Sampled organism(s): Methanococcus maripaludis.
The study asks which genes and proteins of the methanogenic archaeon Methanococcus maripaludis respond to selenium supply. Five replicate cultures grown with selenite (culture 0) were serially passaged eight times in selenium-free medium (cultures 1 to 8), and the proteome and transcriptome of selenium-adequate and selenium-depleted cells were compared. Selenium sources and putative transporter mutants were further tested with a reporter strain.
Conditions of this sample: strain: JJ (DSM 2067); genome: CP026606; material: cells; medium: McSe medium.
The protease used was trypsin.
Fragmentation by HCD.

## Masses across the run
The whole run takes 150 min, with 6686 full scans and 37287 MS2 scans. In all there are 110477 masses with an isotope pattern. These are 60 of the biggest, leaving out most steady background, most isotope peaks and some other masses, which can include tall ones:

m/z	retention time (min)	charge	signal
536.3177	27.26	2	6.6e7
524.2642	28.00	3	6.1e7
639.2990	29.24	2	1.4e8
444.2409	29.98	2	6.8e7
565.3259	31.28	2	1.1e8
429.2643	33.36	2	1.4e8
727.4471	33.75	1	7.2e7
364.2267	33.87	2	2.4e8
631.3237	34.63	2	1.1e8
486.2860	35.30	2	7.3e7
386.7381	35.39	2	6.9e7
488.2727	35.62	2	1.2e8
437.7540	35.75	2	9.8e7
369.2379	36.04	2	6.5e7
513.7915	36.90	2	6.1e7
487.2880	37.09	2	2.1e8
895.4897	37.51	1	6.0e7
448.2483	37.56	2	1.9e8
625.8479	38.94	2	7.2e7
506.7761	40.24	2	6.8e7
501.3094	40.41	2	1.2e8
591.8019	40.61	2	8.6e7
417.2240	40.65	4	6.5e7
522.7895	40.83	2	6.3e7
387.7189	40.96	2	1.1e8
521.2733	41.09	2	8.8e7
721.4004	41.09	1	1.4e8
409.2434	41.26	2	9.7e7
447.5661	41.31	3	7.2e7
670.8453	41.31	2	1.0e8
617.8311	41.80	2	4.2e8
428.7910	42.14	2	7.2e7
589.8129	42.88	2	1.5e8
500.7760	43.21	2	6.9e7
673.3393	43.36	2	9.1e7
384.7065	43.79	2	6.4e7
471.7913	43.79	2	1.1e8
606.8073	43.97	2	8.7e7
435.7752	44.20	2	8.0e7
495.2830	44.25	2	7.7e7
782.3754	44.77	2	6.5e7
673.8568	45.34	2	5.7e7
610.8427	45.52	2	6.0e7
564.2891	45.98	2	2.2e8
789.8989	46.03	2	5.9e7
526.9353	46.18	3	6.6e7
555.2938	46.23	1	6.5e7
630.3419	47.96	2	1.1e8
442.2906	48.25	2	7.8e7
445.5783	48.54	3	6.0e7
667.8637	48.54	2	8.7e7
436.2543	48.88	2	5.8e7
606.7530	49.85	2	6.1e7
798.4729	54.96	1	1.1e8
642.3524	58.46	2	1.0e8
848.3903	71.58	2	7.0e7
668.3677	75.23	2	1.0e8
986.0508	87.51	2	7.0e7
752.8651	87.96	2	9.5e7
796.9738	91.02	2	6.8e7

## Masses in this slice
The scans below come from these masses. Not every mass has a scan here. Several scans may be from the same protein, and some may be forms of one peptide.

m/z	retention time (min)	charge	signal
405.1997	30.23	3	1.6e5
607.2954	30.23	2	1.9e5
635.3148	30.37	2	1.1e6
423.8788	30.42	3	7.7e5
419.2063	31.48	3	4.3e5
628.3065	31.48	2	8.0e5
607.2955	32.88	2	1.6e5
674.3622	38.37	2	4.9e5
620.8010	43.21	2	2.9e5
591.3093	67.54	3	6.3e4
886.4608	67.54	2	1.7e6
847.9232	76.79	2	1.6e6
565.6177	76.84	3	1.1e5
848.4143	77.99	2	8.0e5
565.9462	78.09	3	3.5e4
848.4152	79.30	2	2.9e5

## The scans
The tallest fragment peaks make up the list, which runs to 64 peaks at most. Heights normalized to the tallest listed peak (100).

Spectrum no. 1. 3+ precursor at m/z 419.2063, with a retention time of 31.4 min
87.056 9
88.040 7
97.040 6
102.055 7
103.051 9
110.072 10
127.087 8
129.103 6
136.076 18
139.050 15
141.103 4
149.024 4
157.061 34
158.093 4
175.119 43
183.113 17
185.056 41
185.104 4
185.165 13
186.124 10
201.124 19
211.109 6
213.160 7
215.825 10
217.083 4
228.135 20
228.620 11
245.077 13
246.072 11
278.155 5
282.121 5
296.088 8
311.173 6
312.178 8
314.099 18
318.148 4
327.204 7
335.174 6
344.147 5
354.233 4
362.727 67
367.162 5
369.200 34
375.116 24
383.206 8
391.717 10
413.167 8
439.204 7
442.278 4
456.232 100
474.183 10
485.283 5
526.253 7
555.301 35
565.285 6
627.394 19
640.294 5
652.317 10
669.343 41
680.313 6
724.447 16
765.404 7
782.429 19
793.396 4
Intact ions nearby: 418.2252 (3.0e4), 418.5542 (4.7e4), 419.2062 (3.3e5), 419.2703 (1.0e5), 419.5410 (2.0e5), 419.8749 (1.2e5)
Match: [+43.0058]-SDEVLNVSGHR
Estimated confidence: high, 85%
Close rivals: other [very low, 15%]
Interpreted peaks: 456.232: y4, 175.119: y1, 669.343: y6, 555.301: y5, 369.200: y3, 375.116: b3, 228.135: internal LN, 782.429: y7, 185.165: internal VL-CO, 245.077: internal DE, 246.072: b2, 228.620: y4++, 474.183: b4, 391.717: y7++, 652.317: y6-NH3, 110.072: immonium H, 87.056: immonium N, 103.051: a1, 312.178: y2, 383.206: y7-NH3++, 102.055: immonium E, 213.160: internal VL, 327.204: internal VLN, 439.204: y4-NH3, 765.404: y7-NH3, 88.040: immonium D, 335.174: y6++, 344.147: internal DEV, 282.121: internal SGH, 278.155: y5++, 158.093: y1-NH3, 217.083: internal DE-CO, 185.104: y3++

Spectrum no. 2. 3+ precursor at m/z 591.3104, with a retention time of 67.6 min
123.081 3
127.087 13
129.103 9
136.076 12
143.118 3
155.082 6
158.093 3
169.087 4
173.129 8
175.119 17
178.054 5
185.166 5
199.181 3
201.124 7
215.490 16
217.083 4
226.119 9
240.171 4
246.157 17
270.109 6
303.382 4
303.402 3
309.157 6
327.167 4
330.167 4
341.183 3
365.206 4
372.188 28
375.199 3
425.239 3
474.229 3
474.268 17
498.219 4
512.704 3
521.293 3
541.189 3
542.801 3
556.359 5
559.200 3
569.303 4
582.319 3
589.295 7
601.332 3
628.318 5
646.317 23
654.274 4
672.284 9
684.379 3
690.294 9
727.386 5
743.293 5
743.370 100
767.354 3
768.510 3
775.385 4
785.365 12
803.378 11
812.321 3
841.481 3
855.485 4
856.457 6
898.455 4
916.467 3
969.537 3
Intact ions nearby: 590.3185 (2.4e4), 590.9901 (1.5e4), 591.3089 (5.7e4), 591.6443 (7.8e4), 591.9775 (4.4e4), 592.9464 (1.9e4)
Match: LSEGSSEILIPGDVEAR
Estimated confidence: very high, 99%
Close rivals: none in contention
Interpreted peaks: 743.370: y7, 372.188: y7++, 646.317: y6, 474.268: y4, 246.157: y2, 175.119: y1, 127.087: internal PG-CO, 785.365: b8-H2O, 803.378: b8, 672.284: b7-H2O, 690.294: b7, 173.129: a2, 201.124: b2, 589.295: y5, 155.082: internal PG, 270.109: internal PGD, 856.457: y8, 898.455: b9-H2O, 498.219: internal PGDVE, 217.083: internal SE, 775.385: a8, 330.167: b3, 158.093: y1-NH3, 375.199: y3, 969.537: y9, 916.467: b9

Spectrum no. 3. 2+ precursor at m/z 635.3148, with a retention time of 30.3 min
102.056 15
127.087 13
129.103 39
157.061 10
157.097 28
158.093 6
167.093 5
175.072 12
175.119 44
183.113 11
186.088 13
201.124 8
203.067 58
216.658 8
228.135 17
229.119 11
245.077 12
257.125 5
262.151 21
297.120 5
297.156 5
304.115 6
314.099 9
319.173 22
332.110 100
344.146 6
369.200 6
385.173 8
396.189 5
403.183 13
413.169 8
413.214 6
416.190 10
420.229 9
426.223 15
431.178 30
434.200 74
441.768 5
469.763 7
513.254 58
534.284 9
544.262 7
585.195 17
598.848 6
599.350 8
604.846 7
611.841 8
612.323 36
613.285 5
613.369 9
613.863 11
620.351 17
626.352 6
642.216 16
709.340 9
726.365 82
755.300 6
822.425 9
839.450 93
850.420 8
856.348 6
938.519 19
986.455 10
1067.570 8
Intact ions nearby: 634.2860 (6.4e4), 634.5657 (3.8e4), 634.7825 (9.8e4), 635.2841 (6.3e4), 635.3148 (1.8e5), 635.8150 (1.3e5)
Match: SDEVLNVSGH[+57.0215]R
Estimated confidence: high, 90%
Close rivals: none in contention
Interpreted peaks: 332.110: b3, 839.450: y7, 726.365: y6, 513.254: y4, 203.067: b2, 175.119: y1, 612.323: y5, 431.178: b4, 938.519: y8, 228.135: internal LN, 426.223: y3, 102.056: immonium E, 403.183: a4, 245.077: internal DE, 175.072: a2, 229.119: internal EV, 822.425: y7-NH3, 534.284: y9++, 420.229: y7++, 709.340: y6-NH3, 314.099: b3-H2O, 201.124: internal EV-CO, 1067.570: y9, 413.169: b4-H2O, 469.763: y8++, 544.262: b5, 304.115: a3, 369.200: y2, 344.146: internal DEV, 158.093: y1-NH3

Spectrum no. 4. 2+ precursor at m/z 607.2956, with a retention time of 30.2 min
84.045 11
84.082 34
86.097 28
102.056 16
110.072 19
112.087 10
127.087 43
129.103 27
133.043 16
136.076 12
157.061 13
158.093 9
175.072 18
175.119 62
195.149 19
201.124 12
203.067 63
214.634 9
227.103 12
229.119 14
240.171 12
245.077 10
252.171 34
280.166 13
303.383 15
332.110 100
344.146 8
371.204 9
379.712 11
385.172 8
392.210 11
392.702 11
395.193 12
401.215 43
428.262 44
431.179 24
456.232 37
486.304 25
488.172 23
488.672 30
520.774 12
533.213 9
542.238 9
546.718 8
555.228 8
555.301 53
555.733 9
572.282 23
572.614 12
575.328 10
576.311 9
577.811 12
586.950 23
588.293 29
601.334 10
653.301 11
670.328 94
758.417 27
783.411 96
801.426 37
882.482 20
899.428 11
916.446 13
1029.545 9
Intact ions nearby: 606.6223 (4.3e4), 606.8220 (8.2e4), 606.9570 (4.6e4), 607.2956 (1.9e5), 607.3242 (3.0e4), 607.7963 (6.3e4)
Relative to scan 3, the neutral mass is about 56.04 Da lighter. Shared peaks include that scan's b2, b3, b4 and y1. Moved by the same mass, divided by the ion's charge: scan 3's y6 to 670.328, y7 to 783.411, y7++ to 392.210, y8 to 882.482.
Match: SDEVLN[+0.9840]VSGHR
Estimated confidence: very high, 99%
Close rivals: none in contention
Interpreted peaks: 332.110: b3, 783.411: y7, 670.328: y6, 203.067: b2, 175.119: y1, 555.301: y5, 456.232: y4, 86.097: immonium L/I, 431.179: b4, 882.482: y8, 110.072: immonium H, 175.072: a2, 102.056: immonium E, 229.119: internal EV, 201.124: internal EV-CO, 653.301: y6-NH3, 392.210: y7++, 84.045: immonium E-H2O, 112.087: immonium R-NH3, 245.077: internal DE, 158.093: y1-NH3, 344.146: internal DEV

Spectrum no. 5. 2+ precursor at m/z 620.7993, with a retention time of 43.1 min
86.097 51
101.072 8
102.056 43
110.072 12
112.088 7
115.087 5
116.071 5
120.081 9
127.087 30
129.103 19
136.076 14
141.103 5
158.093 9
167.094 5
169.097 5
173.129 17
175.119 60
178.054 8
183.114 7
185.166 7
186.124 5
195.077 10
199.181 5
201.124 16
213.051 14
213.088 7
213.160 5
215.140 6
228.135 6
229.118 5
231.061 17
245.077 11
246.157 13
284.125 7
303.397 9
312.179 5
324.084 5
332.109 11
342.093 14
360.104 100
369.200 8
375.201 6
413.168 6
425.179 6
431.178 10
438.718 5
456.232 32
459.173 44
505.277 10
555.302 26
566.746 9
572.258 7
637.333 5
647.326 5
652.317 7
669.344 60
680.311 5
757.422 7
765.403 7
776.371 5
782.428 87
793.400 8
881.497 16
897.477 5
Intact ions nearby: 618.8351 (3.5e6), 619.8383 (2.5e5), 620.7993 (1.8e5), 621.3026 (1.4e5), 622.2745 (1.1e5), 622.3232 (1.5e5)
Relative to scan 1, this peptide measures about 15.01 Da lighter. Shared peaks include scan 1's y1, y2, y3, y4, y5, y6 and y7. Shifted by that mass: that scan's b2 to 231.061, b3 to 360.104, b4 to 459.173.
Match: [+27.9949]-SDEVLNVSGHR
Estimated confidence: high, 85%
Close rivals: other [very low, 15%]
Interpreted peaks: 360.104: b3, 782.428: y7, 175.119: y1, 669.344: y6, 86.097: immonium L/I, 459.173: b4, 102.056: immonium E, 456.232: y4, 555.302: y5, 231.061: b2, 881.497: y8, 201.124: internal EV-CO, 342.093: b3-H2O, 213.051: b2-H2O, 110.072: immonium H, 332.109: a3, 245.077: internal DE, 431.178: a4, 158.093: y1-NH3, 369.200: y3, 572.258: b5, 765.403: y7-NH3, 112.088: immonium R-NH3, 652.317: y6-NH3, 185.166: internal VL-CO, 228.135: internal LN, 312.179: y2, 229.118: internal EV, 213.160: internal VL

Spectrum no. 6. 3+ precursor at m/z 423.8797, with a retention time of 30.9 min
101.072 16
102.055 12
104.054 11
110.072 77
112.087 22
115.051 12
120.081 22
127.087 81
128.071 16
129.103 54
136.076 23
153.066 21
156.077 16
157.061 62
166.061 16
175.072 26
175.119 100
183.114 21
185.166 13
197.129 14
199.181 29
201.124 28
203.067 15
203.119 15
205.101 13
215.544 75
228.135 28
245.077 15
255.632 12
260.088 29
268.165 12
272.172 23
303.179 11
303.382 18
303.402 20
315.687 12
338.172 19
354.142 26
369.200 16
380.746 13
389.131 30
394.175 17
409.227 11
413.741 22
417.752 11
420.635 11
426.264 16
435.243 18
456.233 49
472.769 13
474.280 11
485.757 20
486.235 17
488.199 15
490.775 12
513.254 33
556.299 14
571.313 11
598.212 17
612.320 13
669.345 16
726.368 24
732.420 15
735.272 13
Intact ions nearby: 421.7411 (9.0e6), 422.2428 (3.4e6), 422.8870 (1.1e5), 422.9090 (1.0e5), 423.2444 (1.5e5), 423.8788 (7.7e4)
Match: [+57.0215]-SDEVLNVSGHR
Estimated confidence: very low, 30%
Close rivals: SDE[+57.0215]VLNVSGHR [very low, 25%]; SD[+57.0215]EVLNVSGHR [very low, 15%]; other [very low, 30%]
Interpreted peaks (best match): 175.119: y1, 110.072: immonium H, 456.233: y4, 389.131: b3, 260.088: b2, 112.087: immonium R-NH3, 669.345: y6, 369.200: y3, 488.199: b4, 102.055: immonium E

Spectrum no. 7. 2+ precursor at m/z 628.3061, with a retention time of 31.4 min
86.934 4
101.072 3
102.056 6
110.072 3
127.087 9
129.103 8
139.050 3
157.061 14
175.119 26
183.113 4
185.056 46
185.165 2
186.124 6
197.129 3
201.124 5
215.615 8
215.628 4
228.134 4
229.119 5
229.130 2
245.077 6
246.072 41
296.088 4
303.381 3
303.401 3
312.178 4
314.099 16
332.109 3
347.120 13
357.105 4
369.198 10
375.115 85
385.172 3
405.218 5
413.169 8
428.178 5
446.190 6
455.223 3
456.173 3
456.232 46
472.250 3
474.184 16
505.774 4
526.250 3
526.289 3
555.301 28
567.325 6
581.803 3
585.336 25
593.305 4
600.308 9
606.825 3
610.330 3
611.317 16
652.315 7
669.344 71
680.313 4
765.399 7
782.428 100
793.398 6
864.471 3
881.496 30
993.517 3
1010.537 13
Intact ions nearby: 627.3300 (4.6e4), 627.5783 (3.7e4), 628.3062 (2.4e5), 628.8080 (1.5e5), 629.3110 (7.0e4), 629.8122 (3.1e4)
Same neutral mass as scan 1, in a different charge state and at about the same time. Recurring here: scan 1's b4, y1, y2, y3, y4, y5, y6 and y7.
Match: [+43.0058]-SDEVLNVSGHR
Estimated confidence: moderate, 80%
Close rivals: other [very low, 20%]
Interpreted peaks: 782.428: y7, 375.115: b3, 669.344: y6, 456.232: y4, 246.072: b2, 881.496: y8, 555.301: y5, 175.119: y1, 474.184: b4, 1010.537: y9, 347.120: a3, 369.198: y3, 765.399: y7-NH3, 652.315: y6-NH3, 102.056: immonium E, 245.077: internal DE, 446.190: a4, 201.124: internal EV-CO, 229.119: internal EV, 228.134: internal LN, 505.774: y9++, 312.178: y2, 357.105: b3-H2O, 110.072: immonium H, 456.173: b4-H2O, 993.517: y9-NH3, 864.471: y8-NH3

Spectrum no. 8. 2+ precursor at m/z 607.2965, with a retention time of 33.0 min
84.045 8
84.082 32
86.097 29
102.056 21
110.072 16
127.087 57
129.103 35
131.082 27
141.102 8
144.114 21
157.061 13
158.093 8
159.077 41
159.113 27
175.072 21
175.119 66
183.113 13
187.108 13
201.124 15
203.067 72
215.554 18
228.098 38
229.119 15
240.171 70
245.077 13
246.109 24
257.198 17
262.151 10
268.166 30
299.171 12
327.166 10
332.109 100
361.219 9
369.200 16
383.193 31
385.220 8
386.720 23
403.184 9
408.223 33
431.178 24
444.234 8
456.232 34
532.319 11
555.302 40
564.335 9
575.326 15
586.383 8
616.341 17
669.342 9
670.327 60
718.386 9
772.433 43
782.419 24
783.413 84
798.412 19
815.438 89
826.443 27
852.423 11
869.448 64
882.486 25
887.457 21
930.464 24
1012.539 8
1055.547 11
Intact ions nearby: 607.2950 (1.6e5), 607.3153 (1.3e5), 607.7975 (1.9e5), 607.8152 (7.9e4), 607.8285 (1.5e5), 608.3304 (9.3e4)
The same precursor as scan 4, but 3 min later. Shared peaks include that scan's b3, b4, y1, y4, y5, y6, y7 and y8.
Match: SDEVLN[+0.9840]VSGHR
Estimated confidence: very high, 99%
Close rivals: none in contention
Interpreted peaks: 332.109: b3, 783.413: y7, 203.067: b2, 175.119: y1, 670.327: y6, 555.302: y5, 456.232: y4, 86.097: immonium L/I, 882.486: y8, 431.178: b4, 175.072: a2, 102.056: immonium E, 110.072: immonium H, 369.200: y3, 403.184: a4, 84.045: immonium E-H2O, 158.093: y1-NH3

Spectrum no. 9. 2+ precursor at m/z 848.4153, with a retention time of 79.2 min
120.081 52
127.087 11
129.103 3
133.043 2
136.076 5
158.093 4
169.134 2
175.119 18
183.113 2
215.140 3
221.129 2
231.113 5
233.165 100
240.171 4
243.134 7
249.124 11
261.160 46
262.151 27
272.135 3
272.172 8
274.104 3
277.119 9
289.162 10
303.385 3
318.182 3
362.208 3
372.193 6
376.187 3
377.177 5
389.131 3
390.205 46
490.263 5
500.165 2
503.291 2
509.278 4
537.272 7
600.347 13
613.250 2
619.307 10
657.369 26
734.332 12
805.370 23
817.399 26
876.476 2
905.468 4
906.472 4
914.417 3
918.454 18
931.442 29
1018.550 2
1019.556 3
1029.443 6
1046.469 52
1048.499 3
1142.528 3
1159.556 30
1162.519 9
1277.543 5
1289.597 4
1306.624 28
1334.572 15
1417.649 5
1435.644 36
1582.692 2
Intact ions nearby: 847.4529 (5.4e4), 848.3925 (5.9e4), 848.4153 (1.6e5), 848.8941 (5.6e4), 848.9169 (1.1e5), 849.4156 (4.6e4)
Match: FIEFLN[+0.9840]NC[+57.0215]GPITNR
Estimated confidence: very high, 99%
Close rivals: none in contention
Interpreted peaks: 233.165: a2, 120.081: immonium F, 1046.469: y9, 390.205: b3, 261.160: b2, 1159.556: y10, 931.442: y8, 1306.624: b11, 657.369: y6, 817.399: y7, 175.119: y1, 600.347: y5, 249.124: internal EF-CO, 289.162: y2, 277.119: internal EF, 243.134: internal IE, 537.272: b4, 1029.443: y9-NH3, 372.193: b3-H2O, 1417.649: y12-H2O, 509.278: a4, 158.093: y1-NH3, 1289.597: b11-NH3, 362.208: a3, 914.417: y8-NH3, 1142.528: y10-NH3, 272.135: y2-NH3, 215.140: internal IT, 376.187: internal FLN[+0.9840], 133.043: immonium C(cam), 503.291: y4

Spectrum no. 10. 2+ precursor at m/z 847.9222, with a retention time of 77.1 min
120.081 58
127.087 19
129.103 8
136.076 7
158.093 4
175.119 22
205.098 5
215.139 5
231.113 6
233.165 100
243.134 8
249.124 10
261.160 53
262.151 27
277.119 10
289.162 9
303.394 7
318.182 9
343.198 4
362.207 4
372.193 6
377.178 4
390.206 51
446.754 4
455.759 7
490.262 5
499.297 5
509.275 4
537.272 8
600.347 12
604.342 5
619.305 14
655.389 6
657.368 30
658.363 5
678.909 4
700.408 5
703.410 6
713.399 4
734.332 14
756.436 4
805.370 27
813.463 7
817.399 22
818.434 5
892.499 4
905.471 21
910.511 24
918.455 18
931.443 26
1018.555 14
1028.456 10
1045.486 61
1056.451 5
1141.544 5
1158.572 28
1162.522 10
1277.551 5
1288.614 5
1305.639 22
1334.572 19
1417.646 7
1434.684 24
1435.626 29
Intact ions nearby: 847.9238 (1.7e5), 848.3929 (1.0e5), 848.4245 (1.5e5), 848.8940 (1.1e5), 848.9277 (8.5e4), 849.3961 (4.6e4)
Against scan 9, the neutral mass is about 0.99 Da lighter. Shared peaks include scan 9's b3, b4, y1, y2, y5, y6, y7 and y8. Shifted by that mass: scan 9's b11 to 1305.639, y9 to 1045.486, y10 to 1158.572.
Match: FIEFLNNC[+57.0215]GPITNR
Estimated confidence: very high, 99%
Close rivals: none in contention
Interpreted peaks: 233.165: a2, 1045.486: y9, 120.081: immonium F, 261.160: b2, 390.206: b3, 657.368: y6, 1158.572: y10, 931.443: y8, 1434.684: y12, 175.119: y1, 817.399: y7, 1305.639: b11, 600.347: y5, 1028.456: y9-NH3, 249.124: internal EF-CO, 277.119: internal EF, 289.162: y2, 243.134: internal IE, 537.272: b4, 1417.646: y12-NH3, 372.193: b3-H2O, 1141.544: y10-NH3, 1288.614: b11-NH3, 215.139: internal IT, 362.207: a3, 509.275: a4, 158.093: y1-NH3
Looks chimeric with: IFTGDDELADELDSR, charge 2, m/z 848.39; its peaks: 262.151: y2, 377.178: y3, 490.262: y4, 619.305: y5, 734.332: y6, 805.370: y7, 918.455: y8, 1162.522: y10, 1277.551: y11, 1334.572: y12, 1435.626: y13

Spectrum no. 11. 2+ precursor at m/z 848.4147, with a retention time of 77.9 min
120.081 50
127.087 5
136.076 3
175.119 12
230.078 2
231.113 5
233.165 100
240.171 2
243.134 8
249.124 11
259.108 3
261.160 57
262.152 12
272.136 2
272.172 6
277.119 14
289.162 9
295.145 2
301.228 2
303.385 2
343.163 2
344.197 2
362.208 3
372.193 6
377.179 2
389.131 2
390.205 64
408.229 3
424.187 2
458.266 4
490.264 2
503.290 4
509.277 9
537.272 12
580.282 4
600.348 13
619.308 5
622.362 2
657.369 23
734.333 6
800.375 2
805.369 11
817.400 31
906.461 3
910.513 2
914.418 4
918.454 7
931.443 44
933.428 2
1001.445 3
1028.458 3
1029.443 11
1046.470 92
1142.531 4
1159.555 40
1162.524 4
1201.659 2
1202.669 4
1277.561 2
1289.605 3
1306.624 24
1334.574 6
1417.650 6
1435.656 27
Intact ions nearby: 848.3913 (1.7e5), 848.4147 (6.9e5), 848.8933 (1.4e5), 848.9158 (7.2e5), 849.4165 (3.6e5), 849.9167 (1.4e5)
Same precursor as scan 9. Shared peaks include scan 9's y2, y4, y5, y6, y7, y8, y9 and y10.
Match: FIEFLN[+0.9840]NC[+57.0215]GPITNR
Estimated confidence: very high, 99%
Close rivals: none in contention
Interpreted peaks: 233.165: a2, 1046.470: y9, 390.205: b3, 261.160: b2, 120.081: immonium F, 931.443: y8, 1159.555: y10, 817.400: y7, 1435.656: y12, 1306.624: b11, 657.369: y6, 277.119: internal EF, 600.348: y5, 175.119: y1, 537.272: b4, 249.124: internal EF-CO, 1029.443: y9-NH3, 289.162: y2, 509.277: a4, 243.134: internal IE, 372.193: b3-H2O, 1417.650: y12-H2O, 914.418: y8-NH3, 580.282: y10++, 503.290: y4, 1142.531: y10-NH3, 362.208: a3, 1028.458: y9-H2O, 259.108: internal EF-H2O, 343.163: internal LN[+0.9840]N, 230.078: internal N[+0.9840]N, 272.136: y2-NH3, 800.375: y7-NH3

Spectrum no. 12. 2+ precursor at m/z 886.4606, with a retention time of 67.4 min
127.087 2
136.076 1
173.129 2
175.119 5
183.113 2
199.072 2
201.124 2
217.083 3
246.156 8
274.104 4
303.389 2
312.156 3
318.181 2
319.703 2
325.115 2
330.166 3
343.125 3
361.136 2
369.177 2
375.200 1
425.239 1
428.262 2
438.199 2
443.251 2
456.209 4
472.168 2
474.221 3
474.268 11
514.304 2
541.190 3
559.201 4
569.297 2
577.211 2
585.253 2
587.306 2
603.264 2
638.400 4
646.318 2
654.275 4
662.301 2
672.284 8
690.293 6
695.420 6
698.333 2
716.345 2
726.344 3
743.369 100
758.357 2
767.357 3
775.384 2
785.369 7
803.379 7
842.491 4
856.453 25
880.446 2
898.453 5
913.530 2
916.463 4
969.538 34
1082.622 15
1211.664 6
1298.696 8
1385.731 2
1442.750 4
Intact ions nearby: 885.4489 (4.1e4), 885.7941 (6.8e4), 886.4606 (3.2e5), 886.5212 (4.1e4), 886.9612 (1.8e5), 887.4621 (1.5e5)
Same neutral mass as scan 2, at another charge and at about the same time. Recurring here: scan 2's y1, y2, y3, y4, y6, y7, y8 and y9.
Match: LSEGSSEILIPGDVEAR
Estimated confidence: very high, 99%
Close rivals: none in contention
Interpreted peaks: 743.369: y7, 969.538: y9, 856.453: y8, 1082.622: y10, 474.268: y4, 1298.696: y12, 246.156: y2, 672.284: b7-H2O, 785.369: b8-H2O, 803.379: b8, 1211.664: y11, 690.293: b7, 898.453: b9-H2O, 175.119: y1, 916.463: b9, 456.209: b5-H2O, 274.104: internal SEG, 1442.750: y14, 312.156: b3-H2O, 726.344: y7-NH3, 330.166: b3, 474.221: b5, 217.083: internal SE, 1385.731: y13, 361.136: internal SEGS, 775.384: a8, 183.113: b2-H2O, 201.124: b2, 662.301: a7, 199.072: internal SE-H2O, 443.251: internal SEIL, 173.129: a2, 646.318: y6, 369.177: b4-H2O, 375.200: y3

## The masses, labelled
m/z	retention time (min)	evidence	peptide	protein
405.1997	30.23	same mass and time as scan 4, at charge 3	SDEVLN[+0.9840]VSGHR	Acetate--CoA ligase (A0A7J9S1Q7)
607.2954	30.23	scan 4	SDEVLN[+0.9840]VSGHR	Acetate--CoA ligase (A0A7J9S1Q7)
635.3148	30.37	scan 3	SDEVLNVSGH[+57.0215]R	Acetate--CoA ligase (A0A7J9S1Q7)
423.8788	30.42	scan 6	[+57.0215]-SDEVLNVSGHR (only a guess)	Acetate--CoA ligase (A0A7J9S1Q7), if the peptide is right
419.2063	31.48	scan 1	[+43.0058]-SDEVLNVSGHR	Acetate--CoA ligase (A0A7J9S1Q7)
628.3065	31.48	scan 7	[+43.0058]-SDEVLNVSGHR (uncertain)	Acetate--CoA ligase (A0A7J9S1Q7), if the peptide is right
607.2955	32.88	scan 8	SDEVLN[+0.9840]VSGHR	Acetate--CoA ligase (A0A7J9S1Q7)
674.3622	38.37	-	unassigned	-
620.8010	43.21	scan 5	[+27.9949]-SDEVLNVSGHR	Acetate--CoA ligase (A0A7J9S1Q7)
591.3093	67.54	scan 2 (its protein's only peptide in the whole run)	LSEGSSEILIPGDVEAR	L-2-hydroxycarboxylate dehydrogenase (NAD+) (A0A7J9PK31) (rests on one peptide)
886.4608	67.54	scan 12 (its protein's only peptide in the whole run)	LSEGSSEILIPGDVEAR	L-2-hydroxycarboxylate dehydrogenase (NAD+) (A0A7J9PK31) (rests on one peptide)
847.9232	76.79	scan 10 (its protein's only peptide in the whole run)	FIEFLNNC[+57.0215]GPITNR	Putative nucleotide binding protein (A0A7J9S5J0) (rests on one peptide)
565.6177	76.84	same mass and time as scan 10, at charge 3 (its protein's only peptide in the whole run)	FIEFLNNC[+57.0215]GPITNR	Putative nucleotide binding protein (A0A7J9S5J0) (rests on one peptide)
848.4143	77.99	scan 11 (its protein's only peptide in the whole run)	FIEFLN[+0.9840]NC[+57.0215]GPITNR	Putative nucleotide binding protein (A0A7J9S5J0) (rests on one peptide)
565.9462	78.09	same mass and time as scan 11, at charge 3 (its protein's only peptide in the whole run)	FIEFLN[+0.9840]NC[+57.0215]GPITNR	Putative nucleotide binding protein (A0A7J9S5J0) (rests on one peptide)
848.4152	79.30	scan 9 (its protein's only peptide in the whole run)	FIEFLN[+0.9840]NC[+57.0215]GPITNR	Putative nucleotide binding protein (A0A7J9S5J0) (rests on one peptide)